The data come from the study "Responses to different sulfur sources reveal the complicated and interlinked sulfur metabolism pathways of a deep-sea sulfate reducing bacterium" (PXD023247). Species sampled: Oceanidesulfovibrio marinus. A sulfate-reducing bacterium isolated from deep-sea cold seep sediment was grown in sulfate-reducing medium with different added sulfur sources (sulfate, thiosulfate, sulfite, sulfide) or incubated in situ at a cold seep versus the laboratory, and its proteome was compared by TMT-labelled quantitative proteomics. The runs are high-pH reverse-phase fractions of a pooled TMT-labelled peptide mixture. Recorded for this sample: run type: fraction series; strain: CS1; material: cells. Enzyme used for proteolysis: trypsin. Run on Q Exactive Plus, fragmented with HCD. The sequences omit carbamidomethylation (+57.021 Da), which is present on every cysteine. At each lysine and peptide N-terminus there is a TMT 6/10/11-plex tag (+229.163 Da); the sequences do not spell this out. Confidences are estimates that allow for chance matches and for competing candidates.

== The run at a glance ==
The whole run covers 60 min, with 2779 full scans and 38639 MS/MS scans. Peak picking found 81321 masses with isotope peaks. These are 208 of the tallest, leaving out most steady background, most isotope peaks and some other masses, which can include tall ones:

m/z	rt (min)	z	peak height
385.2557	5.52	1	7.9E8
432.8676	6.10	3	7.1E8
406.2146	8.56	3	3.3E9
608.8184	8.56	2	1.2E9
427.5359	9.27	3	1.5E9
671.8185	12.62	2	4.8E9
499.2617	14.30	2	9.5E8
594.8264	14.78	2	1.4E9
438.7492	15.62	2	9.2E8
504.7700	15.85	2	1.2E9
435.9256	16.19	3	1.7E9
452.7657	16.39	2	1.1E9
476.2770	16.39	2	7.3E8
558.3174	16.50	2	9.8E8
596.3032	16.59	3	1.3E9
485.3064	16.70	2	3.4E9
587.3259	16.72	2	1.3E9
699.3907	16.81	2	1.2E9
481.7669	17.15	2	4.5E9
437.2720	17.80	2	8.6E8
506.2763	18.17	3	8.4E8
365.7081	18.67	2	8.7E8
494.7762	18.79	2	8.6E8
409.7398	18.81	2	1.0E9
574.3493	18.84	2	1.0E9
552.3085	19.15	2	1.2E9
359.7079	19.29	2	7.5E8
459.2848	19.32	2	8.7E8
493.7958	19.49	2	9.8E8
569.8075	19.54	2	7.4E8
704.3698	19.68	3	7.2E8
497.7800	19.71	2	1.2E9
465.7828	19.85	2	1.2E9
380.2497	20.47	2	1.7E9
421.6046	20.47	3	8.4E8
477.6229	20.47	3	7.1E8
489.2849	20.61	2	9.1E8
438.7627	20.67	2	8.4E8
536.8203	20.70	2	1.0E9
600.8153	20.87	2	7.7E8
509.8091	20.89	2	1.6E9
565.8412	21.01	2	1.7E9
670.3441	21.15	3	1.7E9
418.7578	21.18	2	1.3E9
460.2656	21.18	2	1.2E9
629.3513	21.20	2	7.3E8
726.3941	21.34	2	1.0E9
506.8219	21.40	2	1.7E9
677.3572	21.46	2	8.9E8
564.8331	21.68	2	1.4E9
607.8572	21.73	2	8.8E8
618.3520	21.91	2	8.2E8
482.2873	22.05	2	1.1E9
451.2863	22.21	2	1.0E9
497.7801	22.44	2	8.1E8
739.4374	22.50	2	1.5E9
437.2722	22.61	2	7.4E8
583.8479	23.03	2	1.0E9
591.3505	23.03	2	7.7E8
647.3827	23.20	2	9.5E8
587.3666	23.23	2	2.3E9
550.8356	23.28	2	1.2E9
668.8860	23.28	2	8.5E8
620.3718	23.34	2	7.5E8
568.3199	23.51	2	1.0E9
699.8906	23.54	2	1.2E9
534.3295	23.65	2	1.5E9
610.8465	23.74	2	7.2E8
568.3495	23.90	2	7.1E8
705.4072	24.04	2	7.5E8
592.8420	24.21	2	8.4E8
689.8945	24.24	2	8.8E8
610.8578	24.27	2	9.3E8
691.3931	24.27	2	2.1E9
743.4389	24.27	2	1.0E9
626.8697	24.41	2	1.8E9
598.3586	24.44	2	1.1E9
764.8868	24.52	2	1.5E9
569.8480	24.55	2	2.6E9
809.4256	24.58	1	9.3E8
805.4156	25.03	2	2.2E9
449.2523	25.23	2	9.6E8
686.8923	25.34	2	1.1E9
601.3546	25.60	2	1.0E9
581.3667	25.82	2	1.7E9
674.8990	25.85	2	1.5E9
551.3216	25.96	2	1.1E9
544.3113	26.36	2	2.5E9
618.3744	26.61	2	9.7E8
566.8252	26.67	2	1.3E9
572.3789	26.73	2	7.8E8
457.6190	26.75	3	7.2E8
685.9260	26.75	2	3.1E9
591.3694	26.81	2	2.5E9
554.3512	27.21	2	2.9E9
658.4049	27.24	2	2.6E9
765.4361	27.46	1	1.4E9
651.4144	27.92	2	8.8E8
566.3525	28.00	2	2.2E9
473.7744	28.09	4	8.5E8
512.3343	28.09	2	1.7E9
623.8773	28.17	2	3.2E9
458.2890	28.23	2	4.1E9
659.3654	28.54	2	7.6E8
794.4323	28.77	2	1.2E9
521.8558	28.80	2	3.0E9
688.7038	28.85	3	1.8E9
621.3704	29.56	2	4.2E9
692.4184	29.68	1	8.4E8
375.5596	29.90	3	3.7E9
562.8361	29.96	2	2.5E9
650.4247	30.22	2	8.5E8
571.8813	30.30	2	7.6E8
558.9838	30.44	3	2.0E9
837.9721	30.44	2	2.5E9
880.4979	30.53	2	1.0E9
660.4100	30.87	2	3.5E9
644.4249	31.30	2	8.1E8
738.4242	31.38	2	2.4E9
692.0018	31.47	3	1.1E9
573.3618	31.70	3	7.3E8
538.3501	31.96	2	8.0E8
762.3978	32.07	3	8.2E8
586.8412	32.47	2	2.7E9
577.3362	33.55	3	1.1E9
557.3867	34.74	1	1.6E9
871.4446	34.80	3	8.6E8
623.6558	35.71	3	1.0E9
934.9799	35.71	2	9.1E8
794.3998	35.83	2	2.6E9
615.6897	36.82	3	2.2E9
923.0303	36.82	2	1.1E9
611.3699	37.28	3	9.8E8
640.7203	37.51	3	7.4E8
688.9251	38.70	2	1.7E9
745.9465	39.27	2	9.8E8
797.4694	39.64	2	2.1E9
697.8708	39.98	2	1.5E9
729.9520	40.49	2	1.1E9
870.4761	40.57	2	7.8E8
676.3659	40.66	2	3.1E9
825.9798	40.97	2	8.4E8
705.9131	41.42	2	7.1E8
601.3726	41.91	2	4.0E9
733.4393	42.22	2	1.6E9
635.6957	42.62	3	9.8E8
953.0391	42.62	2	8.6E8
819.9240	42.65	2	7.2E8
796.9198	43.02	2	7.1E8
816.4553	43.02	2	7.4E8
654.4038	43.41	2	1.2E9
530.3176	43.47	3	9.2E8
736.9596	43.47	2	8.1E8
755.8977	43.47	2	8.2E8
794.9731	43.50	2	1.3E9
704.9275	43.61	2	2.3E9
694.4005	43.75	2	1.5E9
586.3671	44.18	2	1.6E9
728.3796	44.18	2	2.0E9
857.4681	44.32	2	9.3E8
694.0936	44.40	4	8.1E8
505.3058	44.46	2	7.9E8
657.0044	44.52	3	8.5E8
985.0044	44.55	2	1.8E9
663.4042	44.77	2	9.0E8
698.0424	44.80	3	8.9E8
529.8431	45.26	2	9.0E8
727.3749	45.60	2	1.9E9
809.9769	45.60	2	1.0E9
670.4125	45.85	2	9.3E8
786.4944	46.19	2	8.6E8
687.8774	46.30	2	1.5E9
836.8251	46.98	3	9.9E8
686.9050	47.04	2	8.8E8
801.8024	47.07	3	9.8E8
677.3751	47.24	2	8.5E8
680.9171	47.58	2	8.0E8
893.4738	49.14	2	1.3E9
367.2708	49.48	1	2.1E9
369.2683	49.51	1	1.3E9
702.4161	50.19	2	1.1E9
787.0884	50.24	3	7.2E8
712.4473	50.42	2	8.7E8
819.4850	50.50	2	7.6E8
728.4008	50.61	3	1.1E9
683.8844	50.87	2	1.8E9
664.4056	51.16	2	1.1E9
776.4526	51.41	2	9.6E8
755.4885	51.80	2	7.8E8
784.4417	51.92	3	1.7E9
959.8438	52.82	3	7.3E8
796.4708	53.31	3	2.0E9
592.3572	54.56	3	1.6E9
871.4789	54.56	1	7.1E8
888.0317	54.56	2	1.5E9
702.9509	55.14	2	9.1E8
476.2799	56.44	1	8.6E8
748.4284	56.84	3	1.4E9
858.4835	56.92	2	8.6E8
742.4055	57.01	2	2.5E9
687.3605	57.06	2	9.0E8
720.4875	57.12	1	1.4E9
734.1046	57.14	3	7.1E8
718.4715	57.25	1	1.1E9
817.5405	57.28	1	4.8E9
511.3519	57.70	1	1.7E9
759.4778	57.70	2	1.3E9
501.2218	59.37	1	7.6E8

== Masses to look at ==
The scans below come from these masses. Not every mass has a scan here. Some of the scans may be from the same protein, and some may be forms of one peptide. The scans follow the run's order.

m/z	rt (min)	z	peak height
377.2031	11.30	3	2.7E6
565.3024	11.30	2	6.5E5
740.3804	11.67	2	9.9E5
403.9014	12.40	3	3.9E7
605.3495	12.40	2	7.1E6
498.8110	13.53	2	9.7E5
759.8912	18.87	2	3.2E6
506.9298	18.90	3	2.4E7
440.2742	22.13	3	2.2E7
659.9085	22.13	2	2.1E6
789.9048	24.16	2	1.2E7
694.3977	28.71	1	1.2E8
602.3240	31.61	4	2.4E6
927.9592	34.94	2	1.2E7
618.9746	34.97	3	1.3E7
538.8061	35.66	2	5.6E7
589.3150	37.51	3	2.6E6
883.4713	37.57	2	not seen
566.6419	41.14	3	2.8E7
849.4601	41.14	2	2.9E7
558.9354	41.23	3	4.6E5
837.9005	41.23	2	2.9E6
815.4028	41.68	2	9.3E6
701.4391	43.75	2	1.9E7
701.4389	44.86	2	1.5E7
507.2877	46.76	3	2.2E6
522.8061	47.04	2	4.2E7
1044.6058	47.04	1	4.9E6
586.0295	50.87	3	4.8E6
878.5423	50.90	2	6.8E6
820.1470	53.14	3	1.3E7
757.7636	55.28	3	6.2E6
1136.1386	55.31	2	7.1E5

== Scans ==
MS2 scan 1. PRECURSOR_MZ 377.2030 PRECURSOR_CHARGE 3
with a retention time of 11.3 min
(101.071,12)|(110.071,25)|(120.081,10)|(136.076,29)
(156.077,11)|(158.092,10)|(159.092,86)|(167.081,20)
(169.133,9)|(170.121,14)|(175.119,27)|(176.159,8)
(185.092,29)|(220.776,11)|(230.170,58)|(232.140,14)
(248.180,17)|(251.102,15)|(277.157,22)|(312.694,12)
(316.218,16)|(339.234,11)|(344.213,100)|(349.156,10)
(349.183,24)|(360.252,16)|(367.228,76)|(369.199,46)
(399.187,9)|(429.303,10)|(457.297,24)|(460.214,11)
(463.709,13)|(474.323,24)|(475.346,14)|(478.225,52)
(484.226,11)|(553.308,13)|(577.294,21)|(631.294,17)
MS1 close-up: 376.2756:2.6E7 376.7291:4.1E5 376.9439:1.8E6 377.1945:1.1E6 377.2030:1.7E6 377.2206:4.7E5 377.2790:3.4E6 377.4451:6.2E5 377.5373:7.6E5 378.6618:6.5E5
Assignment: HWVESSR (0.99)
Matched peaks: 175.119 [y1], 349.183 [y3], 478.225 [y4], 577.294 [y5], 367.228 [b1], 553.308 [b2], 277.157 [b2(2+)], 158.092 [y1-NH3], 460.214 [y4-H2O], 339.234 [a1], 110.071 [H immonium], 159.092 [W immonium], 230.170 [whole tag]

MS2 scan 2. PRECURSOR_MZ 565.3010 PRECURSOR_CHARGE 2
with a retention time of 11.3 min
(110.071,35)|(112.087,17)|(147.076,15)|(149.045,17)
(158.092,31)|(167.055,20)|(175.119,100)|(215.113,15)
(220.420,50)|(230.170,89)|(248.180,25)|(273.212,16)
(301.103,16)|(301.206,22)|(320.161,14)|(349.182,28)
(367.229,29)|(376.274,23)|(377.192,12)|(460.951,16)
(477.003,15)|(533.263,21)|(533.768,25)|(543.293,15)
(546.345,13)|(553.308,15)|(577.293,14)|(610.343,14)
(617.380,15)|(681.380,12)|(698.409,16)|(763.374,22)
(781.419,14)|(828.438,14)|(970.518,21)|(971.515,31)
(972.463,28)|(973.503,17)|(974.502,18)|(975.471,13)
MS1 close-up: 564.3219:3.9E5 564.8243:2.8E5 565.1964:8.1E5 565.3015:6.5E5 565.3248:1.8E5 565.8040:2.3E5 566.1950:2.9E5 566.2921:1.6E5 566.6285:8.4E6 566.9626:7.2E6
The same neutral mass as scan 1, at another charge and at about the same time. Recurring here: scan 1's b1, b2, y1, y3 and y5.
Assignment: HWVESSR (0.95)
Matched peaks: 175.119 [y1], 349.182 [y3], 577.293 [y5], 763.374 [y6], 367.229 [b1], 553.308 [b2], 781.419 [b4], 158.092 [y1-NH3], 110.071 [H immonium], 112.087 [R-NH3 immonium], 230.170 [whole tag]

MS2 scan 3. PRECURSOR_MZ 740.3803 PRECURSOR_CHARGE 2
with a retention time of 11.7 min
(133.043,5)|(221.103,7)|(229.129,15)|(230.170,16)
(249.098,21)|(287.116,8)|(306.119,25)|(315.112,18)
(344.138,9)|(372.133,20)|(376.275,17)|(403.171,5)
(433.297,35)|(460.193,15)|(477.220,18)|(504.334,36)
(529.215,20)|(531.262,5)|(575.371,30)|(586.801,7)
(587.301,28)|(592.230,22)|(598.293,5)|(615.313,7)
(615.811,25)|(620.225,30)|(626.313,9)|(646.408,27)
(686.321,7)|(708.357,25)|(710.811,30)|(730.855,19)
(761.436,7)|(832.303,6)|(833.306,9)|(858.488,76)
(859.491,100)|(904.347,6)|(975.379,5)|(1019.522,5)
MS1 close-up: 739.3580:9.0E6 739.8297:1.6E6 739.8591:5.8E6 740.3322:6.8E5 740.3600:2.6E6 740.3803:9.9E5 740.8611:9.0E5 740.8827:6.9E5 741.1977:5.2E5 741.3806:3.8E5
Assignment: ECSGPAASDK (0.50)
Matched peaks: 376.275 [y1], 133.043 [C(cam) immonium], 230.170 [whole tag]

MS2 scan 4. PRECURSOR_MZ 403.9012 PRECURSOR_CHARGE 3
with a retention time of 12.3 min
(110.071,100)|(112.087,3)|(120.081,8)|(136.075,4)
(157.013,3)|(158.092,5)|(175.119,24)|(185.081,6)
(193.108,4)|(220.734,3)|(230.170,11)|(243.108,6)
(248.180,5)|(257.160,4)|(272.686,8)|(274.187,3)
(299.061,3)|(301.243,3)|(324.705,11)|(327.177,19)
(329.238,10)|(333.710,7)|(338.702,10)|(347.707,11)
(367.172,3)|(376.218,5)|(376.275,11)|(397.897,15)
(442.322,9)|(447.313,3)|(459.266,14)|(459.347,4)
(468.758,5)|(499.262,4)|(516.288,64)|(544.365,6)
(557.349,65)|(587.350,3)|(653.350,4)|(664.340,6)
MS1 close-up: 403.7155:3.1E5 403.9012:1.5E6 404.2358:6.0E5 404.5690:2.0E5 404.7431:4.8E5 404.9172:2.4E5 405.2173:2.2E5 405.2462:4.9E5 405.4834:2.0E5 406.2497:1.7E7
Assignment: VLDHGGQVR (0.99)
Matched peaks: 175.119 [y1], 274.187 [y2], 459.266 [y4], 516.288 [y5], 653.350 [y6], 327.177 [y6(2+)], 329.238 [b1], 442.322 [b2], 557.349 [b3], 347.707 [b4(2+)], 376.218 [b5(2+)], 468.758 [b7(2+)], 158.092 [y1-NH3], 257.160 [y2-NH3], 499.262 [y5-NH3], 338.702 [b4-H2O(2+)], 301.243 [a1], 397.897 [prec-H2O(3+)], 243.108 [internal-GGQ], 110.071 [H immonium], 112.087 [R-NH3 immonium], 230.170 [whole tag]

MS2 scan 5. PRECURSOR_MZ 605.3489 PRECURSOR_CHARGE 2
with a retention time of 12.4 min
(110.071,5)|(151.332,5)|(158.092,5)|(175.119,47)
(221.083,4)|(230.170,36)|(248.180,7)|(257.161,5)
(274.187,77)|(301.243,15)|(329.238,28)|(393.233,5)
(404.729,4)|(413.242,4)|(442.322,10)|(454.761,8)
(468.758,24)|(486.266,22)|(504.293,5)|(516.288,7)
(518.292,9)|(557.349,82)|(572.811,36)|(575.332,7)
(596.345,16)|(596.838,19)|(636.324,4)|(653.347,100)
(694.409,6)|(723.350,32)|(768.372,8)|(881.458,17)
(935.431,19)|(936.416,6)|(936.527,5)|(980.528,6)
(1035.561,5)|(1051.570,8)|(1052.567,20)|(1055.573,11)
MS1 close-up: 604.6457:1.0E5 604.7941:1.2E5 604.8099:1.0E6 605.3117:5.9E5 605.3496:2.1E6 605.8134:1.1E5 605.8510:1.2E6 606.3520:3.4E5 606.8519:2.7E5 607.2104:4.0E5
Same neutral mass as scan 4, at another charge and at about the same time. The peaks in common include that scan's b1, b2, b3, b7(2+), y1, y2, y5 and y6.
Assignment: VLDHGGQVR (0.99)
Matched peaks: 175.119 [y1], 274.187 [y2], 516.288 [y5], 653.347 [y6], 768.372 [y7], 881.458 [y8], 329.238 [b1], 442.322 [b2], 557.349 [b3], 694.409 [b4], 404.729 [b6(2+)], 468.758 [b7(2+)], 518.292 [b8(2+)], 158.092 [y1-NH3], 257.161 [y2-NH3], 636.324 [y6-NH3], 301.243 [a1], 596.345 [prec-H2O(2+)], 596.838 [prec-NH3(2+)], 110.071 [H immonium], 230.170 [whole tag]

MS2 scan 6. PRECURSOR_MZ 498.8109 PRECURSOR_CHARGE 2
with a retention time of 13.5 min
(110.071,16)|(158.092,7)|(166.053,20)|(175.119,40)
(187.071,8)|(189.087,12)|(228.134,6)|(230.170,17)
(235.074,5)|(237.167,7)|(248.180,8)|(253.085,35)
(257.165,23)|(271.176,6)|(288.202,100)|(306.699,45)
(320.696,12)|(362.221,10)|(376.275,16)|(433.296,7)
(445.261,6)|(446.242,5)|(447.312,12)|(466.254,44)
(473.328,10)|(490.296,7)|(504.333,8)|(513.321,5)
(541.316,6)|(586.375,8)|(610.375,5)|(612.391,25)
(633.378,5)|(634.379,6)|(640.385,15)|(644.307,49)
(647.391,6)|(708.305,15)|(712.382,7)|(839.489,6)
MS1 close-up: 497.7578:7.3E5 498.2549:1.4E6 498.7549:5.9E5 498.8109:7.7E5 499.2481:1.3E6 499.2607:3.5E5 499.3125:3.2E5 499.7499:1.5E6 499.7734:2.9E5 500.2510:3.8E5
Assignment: SGVIHVR (0.65)
Matched peaks: 175.119 [y1], 586.375 [b4], 362.221 [b5(2+)], 158.092 [y1-NH3], 257.165 [y2-NH3], 490.296 [prec-NH3(2+)], 110.071 [H immonium], 230.170 [whole tag]

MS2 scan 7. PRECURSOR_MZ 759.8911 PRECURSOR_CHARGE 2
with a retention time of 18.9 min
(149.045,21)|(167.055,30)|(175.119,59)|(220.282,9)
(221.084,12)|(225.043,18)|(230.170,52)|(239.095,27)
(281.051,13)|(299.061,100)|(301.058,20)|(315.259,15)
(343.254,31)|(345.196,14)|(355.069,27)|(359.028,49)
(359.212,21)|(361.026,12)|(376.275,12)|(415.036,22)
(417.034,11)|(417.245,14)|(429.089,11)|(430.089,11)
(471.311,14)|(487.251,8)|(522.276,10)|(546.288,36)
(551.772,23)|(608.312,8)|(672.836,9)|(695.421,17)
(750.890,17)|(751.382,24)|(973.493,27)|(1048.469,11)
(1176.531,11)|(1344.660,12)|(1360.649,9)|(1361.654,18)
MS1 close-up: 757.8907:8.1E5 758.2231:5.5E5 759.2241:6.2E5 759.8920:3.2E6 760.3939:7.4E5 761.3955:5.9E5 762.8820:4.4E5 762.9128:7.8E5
Assignment: LQYSHDELER (0.99)
Matched peaks: 175.119 [y1], 417.245 [y3], 546.288 [y4], 1048.469 [y8], 1176.531 [y9], 343.254 [b1], 471.311 [b2], 973.493 [b6], 487.251 [b6(2+)], 551.772 [b7(2+)], 608.312 [b8(2+)], 1344.660 [b9], 672.836 [b9(2+)], 315.259 [a1], 750.890 [prec-H2O(2+)], 751.382 [prec-NH3(2+)], 230.170 [whole tag]

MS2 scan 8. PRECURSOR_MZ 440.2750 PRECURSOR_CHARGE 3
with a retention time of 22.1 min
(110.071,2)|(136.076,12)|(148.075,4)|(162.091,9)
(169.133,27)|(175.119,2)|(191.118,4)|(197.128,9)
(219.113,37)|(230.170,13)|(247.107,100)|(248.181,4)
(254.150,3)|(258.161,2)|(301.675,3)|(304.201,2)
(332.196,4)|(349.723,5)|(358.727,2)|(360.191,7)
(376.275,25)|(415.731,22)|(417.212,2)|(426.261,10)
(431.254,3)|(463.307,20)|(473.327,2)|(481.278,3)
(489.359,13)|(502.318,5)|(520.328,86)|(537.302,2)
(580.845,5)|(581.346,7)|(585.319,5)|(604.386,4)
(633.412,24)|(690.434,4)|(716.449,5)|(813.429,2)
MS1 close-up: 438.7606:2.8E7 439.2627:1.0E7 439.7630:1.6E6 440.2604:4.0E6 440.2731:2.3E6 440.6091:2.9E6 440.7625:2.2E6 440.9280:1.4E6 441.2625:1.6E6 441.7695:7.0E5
Assignment: RESLDLK (0.99)
Matched peaks: 376.275 [y1], 489.359 [y2], 604.386 [y3], 258.161 [b2(2+)], 301.675 [b3(2+)], 415.731 [b5(2+)], 585.319 [b3-NH3], 813.429 [b5-NH3], 230.170 [whole tag]

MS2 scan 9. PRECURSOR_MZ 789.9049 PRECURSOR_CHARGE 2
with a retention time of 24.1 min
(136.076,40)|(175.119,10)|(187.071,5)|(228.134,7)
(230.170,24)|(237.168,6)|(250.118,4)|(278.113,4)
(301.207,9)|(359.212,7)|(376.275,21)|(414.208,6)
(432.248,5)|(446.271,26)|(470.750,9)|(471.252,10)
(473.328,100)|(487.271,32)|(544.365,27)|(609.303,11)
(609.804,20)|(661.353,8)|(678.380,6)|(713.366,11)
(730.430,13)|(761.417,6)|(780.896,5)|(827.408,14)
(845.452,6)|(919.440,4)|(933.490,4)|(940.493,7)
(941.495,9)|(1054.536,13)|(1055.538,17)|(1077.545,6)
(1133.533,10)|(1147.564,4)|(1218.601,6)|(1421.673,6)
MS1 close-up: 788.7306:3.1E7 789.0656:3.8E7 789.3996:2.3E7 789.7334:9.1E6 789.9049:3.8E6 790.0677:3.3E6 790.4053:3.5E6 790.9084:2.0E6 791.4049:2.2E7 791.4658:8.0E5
Assignment: AMTQEEVDAVTR (0.99)
Matched peaks: 175.119 [y1], 446.271 [y4], 1147.564 [y10], 301.207 [b1], 432.248 [b2], 661.353 [b4], 919.440 [b6], 1133.533 [b8], 780.896 [prec-H2O(2+)], 230.170 [whole tag]
Probably co-isolated: EQPENLNYAGSSDGEAPK (3+, m/z 788.73): 376.275 [y1], 473.328 [y2], 487.271 [b2], 544.365 [y3], 713.366 [b4], 730.430 [y5], 827.408 [b5], 845.452 [y6], 940.493 [b6], 1054.536 [b7]

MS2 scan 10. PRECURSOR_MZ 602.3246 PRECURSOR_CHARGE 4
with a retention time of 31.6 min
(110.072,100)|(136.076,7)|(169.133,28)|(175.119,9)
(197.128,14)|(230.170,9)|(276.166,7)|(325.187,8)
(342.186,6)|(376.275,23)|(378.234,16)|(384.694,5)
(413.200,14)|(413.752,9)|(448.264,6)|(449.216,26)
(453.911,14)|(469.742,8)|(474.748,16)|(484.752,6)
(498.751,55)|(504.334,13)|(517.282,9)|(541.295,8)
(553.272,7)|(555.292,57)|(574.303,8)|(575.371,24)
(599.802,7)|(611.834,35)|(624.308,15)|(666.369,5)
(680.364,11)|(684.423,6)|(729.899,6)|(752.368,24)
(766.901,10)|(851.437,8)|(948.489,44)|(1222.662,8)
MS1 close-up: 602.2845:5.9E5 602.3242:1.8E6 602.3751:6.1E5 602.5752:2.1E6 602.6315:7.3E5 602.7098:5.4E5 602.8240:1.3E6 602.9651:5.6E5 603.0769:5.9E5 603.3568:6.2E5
Assignment: ATDGHGEVILHVPVQAYTNR (0.99)
Matched peaks: 175.119 [y1], 553.272 [y4], 624.308 [y5], 752.368 [y6], 851.437 [y7], 948.489 [y8], 474.748 [y8(2+)], 517.282 [b3], 574.303 [b4], 384.694 [b6(2+)], 449.216 [b7(2+)], 498.751 [b8(2+)], 555.292 [b9(2+)], 1222.662 [b10], 611.834 [b10(2+)], 680.364 [b11(2+)], 453.911 [b11(3+)], 729.899 [b12(2+)], 169.133 [internal-VP-CO], 197.128 [internal-VP], 325.187 [internal-PVQ], 110.072 [H immonium], 136.076 [Y immonium], 230.170 [whole tag]

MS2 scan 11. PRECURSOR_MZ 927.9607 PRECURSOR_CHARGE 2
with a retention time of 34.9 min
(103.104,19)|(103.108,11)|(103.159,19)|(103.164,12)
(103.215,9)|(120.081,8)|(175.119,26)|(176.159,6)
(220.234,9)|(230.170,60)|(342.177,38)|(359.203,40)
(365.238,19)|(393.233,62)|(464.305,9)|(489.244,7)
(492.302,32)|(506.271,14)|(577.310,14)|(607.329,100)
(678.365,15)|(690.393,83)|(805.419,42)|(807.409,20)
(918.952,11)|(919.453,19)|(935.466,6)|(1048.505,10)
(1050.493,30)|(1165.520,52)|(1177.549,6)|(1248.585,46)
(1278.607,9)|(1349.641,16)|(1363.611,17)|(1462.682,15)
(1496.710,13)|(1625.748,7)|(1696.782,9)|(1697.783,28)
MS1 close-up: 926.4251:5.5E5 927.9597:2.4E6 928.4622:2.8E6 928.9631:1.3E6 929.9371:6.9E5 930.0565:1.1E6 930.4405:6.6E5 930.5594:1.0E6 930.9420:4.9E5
Assignment: YVDAEQDDIAFPSR (0.99)
Matched peaks: 175.119 [y1], 359.203 [y3], 506.271 [y4], 577.310 [y5], 690.393 [y6], 805.419 [y7], 1048.505 [y9], 1177.549 [y10], 1248.585 [y11], 1363.611 [y12], 1462.682 [y13], 393.233 [b1], 492.302 [b2], 607.329 [b3], 678.365 [b4], 807.409 [b5], 935.466 [b6], 1050.493 [b7], 1165.520 [b8], 1278.607 [b9], 1349.641 [b10], 1496.710 [b11], 342.177 [y3-NH3], 489.244 [y4-NH3], 365.238 [a1], 464.305 [a2], 918.952 [prec-H2O(2+)], 120.081 [F immonium], 230.170 [whole tag], 919.453 [prec-H2O(2+) M+1]

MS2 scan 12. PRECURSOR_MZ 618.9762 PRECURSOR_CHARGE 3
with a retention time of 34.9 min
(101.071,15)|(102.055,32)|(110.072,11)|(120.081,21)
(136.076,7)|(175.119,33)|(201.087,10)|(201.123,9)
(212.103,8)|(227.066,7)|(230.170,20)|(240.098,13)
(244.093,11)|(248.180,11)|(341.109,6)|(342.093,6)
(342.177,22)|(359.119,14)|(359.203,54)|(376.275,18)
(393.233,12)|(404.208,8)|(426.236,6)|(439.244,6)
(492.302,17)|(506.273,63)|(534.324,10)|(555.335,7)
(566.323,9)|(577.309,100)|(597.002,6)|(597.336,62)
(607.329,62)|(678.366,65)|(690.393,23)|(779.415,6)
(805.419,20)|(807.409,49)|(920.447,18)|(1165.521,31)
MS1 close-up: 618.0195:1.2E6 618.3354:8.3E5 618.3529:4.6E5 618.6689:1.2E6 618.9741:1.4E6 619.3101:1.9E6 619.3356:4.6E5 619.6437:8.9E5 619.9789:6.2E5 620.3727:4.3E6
The same neutral mass as scan 11, in a different charge state and at about the same time. The peaks in common include that scan's b5, b8, y1, y3, y4, y5, y6 and y7.
Assignment: YVDAEQDDIAFPSR (0.99)
Matched peaks: 175.119 [y1], 359.203 [y3], 506.273 [y4], 577.309 [y5], 690.393 [y6], 805.419 [y7], 920.447 [y8], 393.233 [b1], 492.302 [b2], 607.329 [b3], 678.366 [b4], 807.409 [b5], 1165.521 [b8], 342.177 [y3-NH3], 779.415 [a5], 201.087 [internal-AE], 244.093 [internal-QD], 359.119 [internal-QDD], 101.071 [Q immonium], 102.055 [E immonium], 120.081 [F immonium], 136.076 [Y immonium], 230.170 [whole tag]

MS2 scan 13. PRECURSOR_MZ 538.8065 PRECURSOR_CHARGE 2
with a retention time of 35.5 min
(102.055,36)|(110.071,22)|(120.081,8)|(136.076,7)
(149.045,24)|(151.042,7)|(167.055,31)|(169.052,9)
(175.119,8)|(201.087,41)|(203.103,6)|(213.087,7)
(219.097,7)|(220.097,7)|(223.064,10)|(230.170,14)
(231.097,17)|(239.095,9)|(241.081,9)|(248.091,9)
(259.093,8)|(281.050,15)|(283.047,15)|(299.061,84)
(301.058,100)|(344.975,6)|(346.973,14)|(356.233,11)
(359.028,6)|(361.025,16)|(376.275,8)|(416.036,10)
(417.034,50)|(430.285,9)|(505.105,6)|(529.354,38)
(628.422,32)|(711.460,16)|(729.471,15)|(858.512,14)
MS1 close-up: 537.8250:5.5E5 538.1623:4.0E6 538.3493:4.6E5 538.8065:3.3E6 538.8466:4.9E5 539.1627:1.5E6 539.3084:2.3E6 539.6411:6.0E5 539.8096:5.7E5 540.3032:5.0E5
Assignment: LSVVTEEA (0.80)
Matched peaks: 219.097 [y2], 430.285 [b2], 529.354 [b3], 628.422 [b4], 729.471 [b5], 858.512 [b6], 201.087 [y2-H2O], 711.460 [b5-H2O], 102.055 [E immonium], 230.170 [whole tag]

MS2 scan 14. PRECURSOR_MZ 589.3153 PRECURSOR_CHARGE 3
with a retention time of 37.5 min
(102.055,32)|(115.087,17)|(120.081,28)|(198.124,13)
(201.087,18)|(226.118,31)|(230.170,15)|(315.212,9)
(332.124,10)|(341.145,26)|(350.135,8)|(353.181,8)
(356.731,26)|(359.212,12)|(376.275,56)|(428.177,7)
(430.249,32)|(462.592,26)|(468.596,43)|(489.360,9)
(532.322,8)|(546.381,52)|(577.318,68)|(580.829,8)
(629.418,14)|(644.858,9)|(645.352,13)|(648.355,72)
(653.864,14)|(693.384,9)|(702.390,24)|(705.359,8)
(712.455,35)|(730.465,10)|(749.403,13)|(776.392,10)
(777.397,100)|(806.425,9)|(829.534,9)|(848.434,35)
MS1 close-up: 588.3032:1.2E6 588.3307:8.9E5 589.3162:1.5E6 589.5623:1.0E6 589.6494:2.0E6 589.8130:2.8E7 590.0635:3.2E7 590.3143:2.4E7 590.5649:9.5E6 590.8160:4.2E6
Assignment: NFVDTLAASGGTEVR (0.60)
Matched peaks: 705.359 [y7], 353.181 [y7(2+)], 776.392 [y8], 806.425 [b5], 102.055 [E immonium], 120.081 [F immonium], 230.170 [whole tag]

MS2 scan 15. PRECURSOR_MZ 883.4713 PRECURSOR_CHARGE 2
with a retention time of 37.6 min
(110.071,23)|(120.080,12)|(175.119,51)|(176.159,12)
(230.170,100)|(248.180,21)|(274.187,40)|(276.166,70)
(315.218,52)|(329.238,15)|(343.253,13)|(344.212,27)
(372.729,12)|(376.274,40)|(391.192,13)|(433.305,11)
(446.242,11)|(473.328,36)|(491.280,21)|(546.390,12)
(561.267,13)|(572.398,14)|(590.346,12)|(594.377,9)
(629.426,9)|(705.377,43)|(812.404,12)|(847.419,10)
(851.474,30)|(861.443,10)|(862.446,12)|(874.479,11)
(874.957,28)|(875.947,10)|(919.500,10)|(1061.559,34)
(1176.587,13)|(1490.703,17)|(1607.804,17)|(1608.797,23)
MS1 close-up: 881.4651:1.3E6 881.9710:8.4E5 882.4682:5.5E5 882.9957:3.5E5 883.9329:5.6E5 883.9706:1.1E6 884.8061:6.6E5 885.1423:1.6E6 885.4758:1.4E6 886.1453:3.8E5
Assignment: NFVDTLAASGGTEVR (0.99)
Matched peaks: 175.119 [y1], 274.187 [y2], 847.419 [y9], 1061.559 [y11], 1176.587 [y12], 344.212 [b1], 491.280 [b2], 590.346 [b3], 705.377 [b4], 919.500 [b6], 874.957 [prec-NH3(2+)], 120.080 [F immonium], 230.170 [whole tag]

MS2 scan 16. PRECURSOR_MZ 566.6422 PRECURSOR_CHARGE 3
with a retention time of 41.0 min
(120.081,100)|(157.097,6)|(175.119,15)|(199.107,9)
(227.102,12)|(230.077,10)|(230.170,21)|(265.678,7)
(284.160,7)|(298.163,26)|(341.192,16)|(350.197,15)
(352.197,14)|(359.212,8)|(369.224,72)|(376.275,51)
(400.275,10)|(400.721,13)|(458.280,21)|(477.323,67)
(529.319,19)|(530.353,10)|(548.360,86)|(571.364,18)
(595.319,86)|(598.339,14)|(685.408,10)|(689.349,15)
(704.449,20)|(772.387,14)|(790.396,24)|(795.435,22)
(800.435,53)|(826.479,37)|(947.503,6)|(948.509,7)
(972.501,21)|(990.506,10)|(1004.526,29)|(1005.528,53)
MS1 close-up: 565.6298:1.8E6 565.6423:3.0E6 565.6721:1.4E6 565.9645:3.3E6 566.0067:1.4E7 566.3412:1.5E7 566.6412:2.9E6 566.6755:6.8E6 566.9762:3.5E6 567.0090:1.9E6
Assignment: GLECTLSLPEPPR (0.99)
Matched peaks: 175.119 [y1], 369.224 [y3], 595.319 [y5], 298.163 [y5(2+)], 795.435 [y7], 400.275 [b2], 529.319 [b3], 689.349 [b4], 790.396 [b5], 990.506 [b7], 352.197 [y3-NH3], 772.387 [b5-H2O], 972.501 [b7-H2O], 230.170 [whole tag]

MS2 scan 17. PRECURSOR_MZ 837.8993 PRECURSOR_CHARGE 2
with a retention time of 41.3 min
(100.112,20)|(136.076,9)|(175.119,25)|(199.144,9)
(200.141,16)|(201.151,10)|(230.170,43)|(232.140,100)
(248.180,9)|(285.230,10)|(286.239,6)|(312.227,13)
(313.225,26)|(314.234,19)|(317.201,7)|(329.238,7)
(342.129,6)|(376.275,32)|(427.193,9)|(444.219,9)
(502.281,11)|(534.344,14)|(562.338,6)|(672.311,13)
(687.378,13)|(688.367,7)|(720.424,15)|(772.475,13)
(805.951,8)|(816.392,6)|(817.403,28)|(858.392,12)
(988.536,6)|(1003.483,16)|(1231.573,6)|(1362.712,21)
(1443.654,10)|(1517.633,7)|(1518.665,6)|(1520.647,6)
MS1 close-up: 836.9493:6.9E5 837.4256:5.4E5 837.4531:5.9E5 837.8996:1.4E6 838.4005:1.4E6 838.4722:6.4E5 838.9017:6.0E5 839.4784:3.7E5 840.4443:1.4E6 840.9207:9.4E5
Assignment: SGQWEWPMPDGR (0.99)
Matched peaks: 175.119 [y1], 232.140 [y2], 444.219 [y4], 672.311 [y6], 858.392 [y7], 317.201 [b1], 502.281 [b3], 688.367 [b4], 817.403 [b5], 1003.483 [b6], 1231.573 [b8], 1443.654 [b10], 427.193 [y4-NH3], 230.170 [whole tag]

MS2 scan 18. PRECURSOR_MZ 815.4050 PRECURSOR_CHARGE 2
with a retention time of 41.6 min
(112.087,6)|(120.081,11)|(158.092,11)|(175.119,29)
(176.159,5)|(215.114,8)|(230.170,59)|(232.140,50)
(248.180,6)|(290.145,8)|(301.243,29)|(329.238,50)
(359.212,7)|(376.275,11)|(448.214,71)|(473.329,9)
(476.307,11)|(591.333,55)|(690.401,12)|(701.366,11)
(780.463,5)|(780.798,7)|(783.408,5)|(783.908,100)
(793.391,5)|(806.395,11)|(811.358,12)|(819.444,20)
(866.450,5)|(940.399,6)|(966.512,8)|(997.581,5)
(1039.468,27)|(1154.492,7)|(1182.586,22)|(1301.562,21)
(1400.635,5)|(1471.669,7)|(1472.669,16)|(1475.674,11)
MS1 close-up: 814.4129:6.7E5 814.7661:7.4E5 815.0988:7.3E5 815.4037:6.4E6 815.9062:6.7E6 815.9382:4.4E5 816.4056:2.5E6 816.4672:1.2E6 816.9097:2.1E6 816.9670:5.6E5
Assignment: VFDVEFTDSEGR (0.99)
Matched peaks: 175.119 [y1], 232.140 [y2], 448.214 [y4], 811.358 [y7], 940.399 [y8], 1039.468 [y9], 1154.492 [y10], 1301.562 [y11], 329.238 [b1], 476.307 [b2], 591.333 [b3], 690.401 [b4], 819.444 [b5], 966.512 [b6], 1182.586 [b8], 158.092 [y1-NH3], 215.114 [y2-NH3], 301.243 [a1], 806.395 [prec-H2O(2+)], 112.087 [R-NH3 immonium], 120.081 [F immonium], 230.170 [whole tag]

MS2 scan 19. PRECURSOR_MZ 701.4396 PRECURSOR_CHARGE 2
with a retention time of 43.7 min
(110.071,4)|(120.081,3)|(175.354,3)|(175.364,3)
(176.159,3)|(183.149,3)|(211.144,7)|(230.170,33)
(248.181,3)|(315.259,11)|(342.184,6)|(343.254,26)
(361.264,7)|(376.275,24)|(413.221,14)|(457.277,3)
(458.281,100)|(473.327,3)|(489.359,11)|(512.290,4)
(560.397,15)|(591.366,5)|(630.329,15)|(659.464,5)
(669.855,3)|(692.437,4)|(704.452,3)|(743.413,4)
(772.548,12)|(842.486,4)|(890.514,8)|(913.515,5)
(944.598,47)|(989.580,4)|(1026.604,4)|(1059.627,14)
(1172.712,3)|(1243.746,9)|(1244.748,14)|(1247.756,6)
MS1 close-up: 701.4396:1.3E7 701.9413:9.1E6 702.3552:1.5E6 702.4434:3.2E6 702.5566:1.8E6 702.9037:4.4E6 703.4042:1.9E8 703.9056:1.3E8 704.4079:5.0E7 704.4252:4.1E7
Assignment: LN[+0.9840]GDIVALK (0.99)
Matched peaks: 376.275 [y1], 489.359 [y2], 560.397 [y3], 659.464 [y4], 772.548 [y5], 944.598 [y7], 1059.627 [y8], 343.254 [b1], 458.281 [b2], 630.329 [b4], 743.413 [b5], 842.486 [b6], 913.515 [b7], 1026.604 [b8], 315.259 [a1], 692.437 [prec-H2O(2+)], 230.170 [whole tag]

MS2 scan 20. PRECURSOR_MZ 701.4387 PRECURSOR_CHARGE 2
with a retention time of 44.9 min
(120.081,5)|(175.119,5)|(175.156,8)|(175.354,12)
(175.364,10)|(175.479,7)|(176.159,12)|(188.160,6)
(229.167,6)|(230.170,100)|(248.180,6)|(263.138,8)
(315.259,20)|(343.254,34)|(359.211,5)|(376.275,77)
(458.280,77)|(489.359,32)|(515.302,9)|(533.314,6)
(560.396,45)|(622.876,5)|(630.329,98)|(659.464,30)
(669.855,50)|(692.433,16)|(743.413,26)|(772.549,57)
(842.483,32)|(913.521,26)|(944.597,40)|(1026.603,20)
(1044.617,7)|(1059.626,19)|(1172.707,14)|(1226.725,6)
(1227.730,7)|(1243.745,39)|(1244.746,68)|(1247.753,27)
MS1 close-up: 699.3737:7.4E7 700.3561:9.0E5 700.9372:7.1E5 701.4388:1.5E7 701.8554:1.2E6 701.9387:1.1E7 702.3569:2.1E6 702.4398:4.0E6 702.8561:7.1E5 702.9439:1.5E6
Same precursor as scan 19. Recurring here: scan 19's b8, y1, y2, y3, y4, y5, y7 and y8.
Assignment: LN[+0.9840]GDIVALK (0.99)
Matched peaks: 376.275 [y1], 489.359 [y2], 560.396 [y3], 659.464 [y4], 772.549 [y5], 944.597 [y7], 1059.626 [y8], 343.254 [b1], 458.280 [b2], 515.302 [b3], 630.329 [b4], 743.413 [b5], 842.483 [b6], 913.521 [b7], 1026.603 [b8], 315.259 [a1], 692.433 [prec-H2O(2+)], 230.170 [whole tag]

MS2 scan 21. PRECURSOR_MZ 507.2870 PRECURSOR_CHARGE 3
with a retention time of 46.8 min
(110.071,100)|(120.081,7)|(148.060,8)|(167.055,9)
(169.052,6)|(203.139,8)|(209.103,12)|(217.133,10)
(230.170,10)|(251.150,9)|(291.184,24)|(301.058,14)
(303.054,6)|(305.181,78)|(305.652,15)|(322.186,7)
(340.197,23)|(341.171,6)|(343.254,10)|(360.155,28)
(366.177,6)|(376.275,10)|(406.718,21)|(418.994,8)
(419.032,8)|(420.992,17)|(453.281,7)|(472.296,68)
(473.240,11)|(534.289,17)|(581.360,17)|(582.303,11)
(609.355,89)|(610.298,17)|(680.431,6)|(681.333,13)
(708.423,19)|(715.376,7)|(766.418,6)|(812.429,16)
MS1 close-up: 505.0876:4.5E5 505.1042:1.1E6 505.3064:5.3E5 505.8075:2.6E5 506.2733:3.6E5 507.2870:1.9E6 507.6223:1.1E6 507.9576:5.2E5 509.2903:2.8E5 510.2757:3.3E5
Assignment: LEHVPFDLHAL (0.99)
Matched peaks: 203.139 [y2], 340.197 [y3], 453.281 [y4], 715.376 [y6], 812.429 [y7], 406.718 [y7(2+)], 343.254 [b1], 472.296 [b2], 609.355 [b3], 305.181 [b3(2+)], 708.423 [b4], 534.289 [b7(2+)], 322.186 [y3-H2O], 581.360 [a3], 680.431 [a4], 209.103 [internal-HA], 251.150 [internal-LH], 360.155 [internal-PFD], 366.177 [internal-EHV], 473.240 [internal-PFDL], 610.298 [internal-PFDLH], 681.333 [internal-PFDLHA], 110.071 [H immonium], 120.081 [F immonium], 230.170 [whole tag]

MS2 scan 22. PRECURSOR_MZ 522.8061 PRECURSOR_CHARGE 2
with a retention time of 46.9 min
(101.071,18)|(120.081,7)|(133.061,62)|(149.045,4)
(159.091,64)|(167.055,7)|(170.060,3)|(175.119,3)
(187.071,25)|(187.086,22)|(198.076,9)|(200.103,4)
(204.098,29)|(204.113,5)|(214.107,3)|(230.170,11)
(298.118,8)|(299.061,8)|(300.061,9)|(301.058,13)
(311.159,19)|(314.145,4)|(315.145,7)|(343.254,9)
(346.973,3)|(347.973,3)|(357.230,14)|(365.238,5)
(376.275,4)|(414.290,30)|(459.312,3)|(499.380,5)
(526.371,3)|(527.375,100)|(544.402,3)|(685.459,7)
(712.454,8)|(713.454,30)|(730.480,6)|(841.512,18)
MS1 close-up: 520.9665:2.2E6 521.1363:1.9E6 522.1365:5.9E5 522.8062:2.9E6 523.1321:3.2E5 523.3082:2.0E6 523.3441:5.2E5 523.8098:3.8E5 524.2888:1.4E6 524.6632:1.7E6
Assignment: LALWQAN (0.99)
Matched peaks: 133.061 [y1], 204.098 [y2], 343.254 [b1], 414.290 [b2], 527.375 [b3], 713.454 [b4], 841.512 [b5], 187.071 [y2-NH3], 314.145 [y3-H2O], 499.380 [a3], 685.459 [a4], 200.103 [internal-QA], 315.145 [internal-WQ], 101.071 [Q immonium], 159.091 [W immonium], 230.170 [whole tag]

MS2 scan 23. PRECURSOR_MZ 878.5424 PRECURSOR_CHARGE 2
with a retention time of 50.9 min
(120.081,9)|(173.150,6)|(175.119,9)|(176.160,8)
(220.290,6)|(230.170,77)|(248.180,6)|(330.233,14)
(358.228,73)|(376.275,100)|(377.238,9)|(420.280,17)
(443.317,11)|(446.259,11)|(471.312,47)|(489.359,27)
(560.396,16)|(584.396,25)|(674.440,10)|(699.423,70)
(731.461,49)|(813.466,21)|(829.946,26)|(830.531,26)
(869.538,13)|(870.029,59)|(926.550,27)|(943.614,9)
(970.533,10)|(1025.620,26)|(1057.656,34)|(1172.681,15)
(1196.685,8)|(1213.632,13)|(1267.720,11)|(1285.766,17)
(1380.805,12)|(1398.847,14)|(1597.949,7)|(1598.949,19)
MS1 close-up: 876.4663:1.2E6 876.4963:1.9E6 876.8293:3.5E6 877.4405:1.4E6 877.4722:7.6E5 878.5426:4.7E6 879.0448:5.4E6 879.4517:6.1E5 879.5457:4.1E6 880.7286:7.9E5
Assignment: QILDNLVGNAIK (0.99)
Matched peaks: 376.275 [y1], 489.359 [y2], 560.396 [y3], 674.440 [y4], 731.461 [y5], 830.531 [y6], 943.614 [y7], 1057.656 [y8], 1172.681 [y9], 1285.766 [y10], 1398.847 [y11], 358.228 [b1], 471.312 [b2], 584.396 [b3], 699.423 [b4], 813.466 [b5], 926.550 [b6], 1025.620 [b7], 1196.685 [b9], 1267.720 [b10], 1380.805 [b11], 330.233 [a1], 443.317 [a2], 869.538 [prec-H2O(2+)], 870.029 [prec-NH3(2+)], 230.170 [whole tag]

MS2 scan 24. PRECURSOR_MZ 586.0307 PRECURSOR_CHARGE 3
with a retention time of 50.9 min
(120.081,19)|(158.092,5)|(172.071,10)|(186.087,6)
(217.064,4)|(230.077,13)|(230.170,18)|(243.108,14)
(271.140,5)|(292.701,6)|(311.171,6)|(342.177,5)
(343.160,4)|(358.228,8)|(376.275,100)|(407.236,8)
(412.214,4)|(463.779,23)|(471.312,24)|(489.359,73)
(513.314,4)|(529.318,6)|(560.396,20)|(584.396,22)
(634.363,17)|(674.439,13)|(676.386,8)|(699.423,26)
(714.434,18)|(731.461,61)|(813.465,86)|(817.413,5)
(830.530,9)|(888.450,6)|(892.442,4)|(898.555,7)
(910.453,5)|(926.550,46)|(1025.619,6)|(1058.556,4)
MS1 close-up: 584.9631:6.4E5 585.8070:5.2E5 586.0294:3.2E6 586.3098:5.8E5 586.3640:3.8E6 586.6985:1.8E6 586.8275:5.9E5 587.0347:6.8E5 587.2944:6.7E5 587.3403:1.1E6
Same neutral mass as scan 23, in a different charge state and at about the same time. Shared peaks include scan 23's b6, b7, y1, y2, y3, y4, y5 and y6.
Assignment: QILDNLVGNAIK (0.99)
Matched peaks: 376.275 [y1], 489.359 [y2], 560.396 [y3], 674.439 [y4], 731.461 [y5], 830.530 [y6], 358.228 [b1], 471.312 [b2], 584.396 [b3], 699.423 [b4], 813.465 [b5], 926.550 [b6], 1025.619 [b7], 714.434 [y5-NH3], 898.555 [a6], 158.092 [internal-NA-CO], 172.071 [internal-GN], 186.087 [internal-NA], 230.077 [internal-DN], 243.108 [internal-GNA], 271.140 [internal-VGN], 342.177 [internal-VGNA], 343.160 [internal-LDN], 230.170 [whole tag]

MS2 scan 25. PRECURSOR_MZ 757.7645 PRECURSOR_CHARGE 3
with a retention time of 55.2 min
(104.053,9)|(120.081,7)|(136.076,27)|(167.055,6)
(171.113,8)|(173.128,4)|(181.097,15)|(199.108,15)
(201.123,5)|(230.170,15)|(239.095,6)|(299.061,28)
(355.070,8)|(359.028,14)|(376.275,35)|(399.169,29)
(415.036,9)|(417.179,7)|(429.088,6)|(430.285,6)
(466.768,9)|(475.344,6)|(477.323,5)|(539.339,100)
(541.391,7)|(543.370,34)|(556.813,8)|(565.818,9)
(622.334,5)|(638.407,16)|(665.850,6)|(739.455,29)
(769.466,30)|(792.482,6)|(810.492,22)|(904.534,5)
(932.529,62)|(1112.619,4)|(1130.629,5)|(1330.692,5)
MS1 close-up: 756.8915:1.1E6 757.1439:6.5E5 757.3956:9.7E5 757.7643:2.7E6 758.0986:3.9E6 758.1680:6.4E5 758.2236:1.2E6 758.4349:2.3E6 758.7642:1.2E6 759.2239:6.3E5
Assignment: SLLPEYPTMSLATVYK (0.99)
Matched peaks: 376.275 [y1], 539.339 [y2], 638.407 [y3], 739.455 [y4], 810.492 [y5], 430.285 [b2], 543.370 [b3], 769.466 [b5], 932.529 [b6], 1130.629 [b8], 792.482 [y5-H2O], 1112.619 [b8-H2O], 1330.692 [b10-H2O], 904.534 [a6], 171.113 [internal-PT-CO], 173.128 [internal-SL-CO], 181.097 [internal-PT-H2O], 199.108 [internal-PT], 201.123 [internal-SL], 417.179 [internal-PTMS], 104.053 [M immonium], 136.076 [Y immonium], 230.170 [whole tag]

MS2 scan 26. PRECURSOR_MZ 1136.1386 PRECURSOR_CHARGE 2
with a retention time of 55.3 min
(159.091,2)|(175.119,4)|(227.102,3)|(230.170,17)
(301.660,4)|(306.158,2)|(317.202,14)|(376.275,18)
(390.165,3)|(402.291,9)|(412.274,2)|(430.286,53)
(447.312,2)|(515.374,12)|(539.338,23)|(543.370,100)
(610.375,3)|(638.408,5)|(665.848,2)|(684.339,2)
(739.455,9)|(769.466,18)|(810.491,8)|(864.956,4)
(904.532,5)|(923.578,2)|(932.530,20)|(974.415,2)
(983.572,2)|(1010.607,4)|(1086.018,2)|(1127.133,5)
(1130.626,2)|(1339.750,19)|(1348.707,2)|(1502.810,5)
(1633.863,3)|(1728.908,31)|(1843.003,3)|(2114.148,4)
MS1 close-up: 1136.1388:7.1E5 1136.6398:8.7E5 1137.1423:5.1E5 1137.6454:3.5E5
Same neutral mass as scan 25, at another charge and at about the same time. The peaks in common include scan 25's b5, b6, b8, y1, y2, y3, y4 and y5.
Assignment: SLLPEYPTMSLATVYK (0.99)
Matched peaks: 376.275 [y1], 539.338 [y2], 638.408 [y3], 739.455 [y4], 810.491 [y5], 923.578 [y6], 1010.607 [y7], 1339.750 [y10], 1502.810 [y11], 1728.908 [y13], 864.956 [y13(2+)], 317.202 [b1], 430.286 [b2], 543.370 [b3], 769.466 [b5], 932.530 [b6], 1130.626 [b8], 1348.707 [b10], 1633.863 [b13], 412.274 [b2-H2O], 402.291 [a2], 515.374 [a3], 904.532 [a6], 1127.133 [prec-H2O(2+)], 227.102 [internal-PE], 390.165 [internal-PEY], 230.170 [whole tag]

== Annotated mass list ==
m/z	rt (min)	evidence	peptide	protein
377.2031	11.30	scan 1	HWVESSR	histidine kinase (A0ABX6NJB0)
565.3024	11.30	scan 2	HWVESSR	histidine kinase (A0ABX6NJB0)
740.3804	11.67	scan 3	ECSGPAASDK (only a guess)	hemC, if the peptide is right
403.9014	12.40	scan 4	VLDHGGQVR	histidine kinase (A0ABX6NJB0)
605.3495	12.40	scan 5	VLDHGGQVR	histidine kinase (A0ABX6NJB0)
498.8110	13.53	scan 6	SGVIHVR (uncertain)	histidine kinase (A0A6P1ZHZ1), if the peptide is right
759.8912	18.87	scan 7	LQYSHDELER	histidine kinase (A0ABX6NJB0)
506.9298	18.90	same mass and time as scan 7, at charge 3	LQYSHDELER	histidine kinase (A0ABX6NJB0)
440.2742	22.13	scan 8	RESLDLK	histidine kinase (A0A6P1ZHZ1)
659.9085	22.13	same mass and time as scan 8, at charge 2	RESLDLK	histidine kinase (A0A6P1ZHZ1)
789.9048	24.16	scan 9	AMTQEEVDAVTR	Type IV pilus assembly protein PilO (A0ABX6NF19)
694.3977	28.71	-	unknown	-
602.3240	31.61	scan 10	ATDGHGEVILHVPVQAYTNR	Right handed beta helix region (A0A6P1ZJR5)
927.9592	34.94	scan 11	YVDAEQDDIAFPSR	Right handed beta helix region (A0A6P1ZJR5)
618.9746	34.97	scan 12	YVDAEQDDIAFPSR	Right handed beta helix region (A0A6P1ZJR5)
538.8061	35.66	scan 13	LSVVTEEA (uncertain)	Type IV pilus assembly protein PilO (A0ABX6NF19), if the peptide is right
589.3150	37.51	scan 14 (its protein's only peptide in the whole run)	NFVDTLAASGGTEVR (uncertain)	VWA domain-containing protein (A0ABX6NKI0), if the peptide is right (rests on one peptide)
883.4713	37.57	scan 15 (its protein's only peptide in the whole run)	NFVDTLAASGGTEVR	VWA domain-containing protein (A0ABX6NKI0) (rests on one peptide)
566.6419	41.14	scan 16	GLECTLSLPEPPR	histidine kinase (A0A6P1ZHZ1)
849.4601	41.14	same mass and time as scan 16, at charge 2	GLECTLSLPEPPR	histidine kinase (A0A6P1ZHZ1)
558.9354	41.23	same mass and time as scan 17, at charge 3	SGQWEWPMPDGR	histidine kinase (A0ABX6NJB0)
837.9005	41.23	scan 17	SGQWEWPMPDGR	histidine kinase (A0ABX6NJB0)
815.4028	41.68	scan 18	VFDVEFTDSEGR	histidine kinase (A0ABX6NJB0)
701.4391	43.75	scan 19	LN[+0.9840]GDIVALK	Type IV pilus assembly protein PilO (A0ABX6NF19)
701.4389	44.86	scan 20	LN[+0.9840]GDIVALK	Type IV pilus assembly protein PilO (A0ABX6NF19)
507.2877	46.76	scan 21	LEHVPFDLHAL	histidine kinase (A0ABX6NJB0)
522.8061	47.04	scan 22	LALWQAN	hemC
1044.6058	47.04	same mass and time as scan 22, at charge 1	LALWQAN	hemC
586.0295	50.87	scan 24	QILDNLVGNAIK	histidine kinase (A0ABX6NJB0)
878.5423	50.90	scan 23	QILDNLVGNAIK	histidine kinase (A0ABX6NJB0)
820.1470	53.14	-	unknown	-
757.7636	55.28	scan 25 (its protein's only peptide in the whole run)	SLLPEYPTMSLATVYK	Transcriptional repressor (A0A6P1ZEC3) (rests on one peptide)
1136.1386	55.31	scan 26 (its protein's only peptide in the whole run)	SLLPEYPTMSLATVYK	Transcriptional repressor (A0A6P1ZEC3) (rests on one peptide)

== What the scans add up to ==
- Scans 1, 2, 4, 5, 7, 17, 18, 21, 23 and 24: 7 peptides of histidine kinase (E8L03_18350, A0ABX6NJB0). These scans cover residues 110-118, 231-242, 354-365, 367-373, 403-412, 524-534 and 574-585 of its 983 residues.
- Scans 8 and 16: 2 peptides of histidine kinase (DQK91_09885, A0A6P1ZHZ1). These scans cover residues 248-254 and 390-402 of its 403 residues. Scan 6 may belong here too.
- Scans 9, 19 and 20: 2 peptides of Type IV pilus assembly protein PilO (E8L03_05340, A0ABX6NF19). These scans cover residues 40-48 and 83-94 of its 180 residues. Scan 13 may belong here too.
- Scans 10, 11 and 12: 2 peptides of Right handed beta helix region (DQK91_12375, A0A6P1ZJR5). These scans cover residues 482-495 and 539-558 of its 609 residues.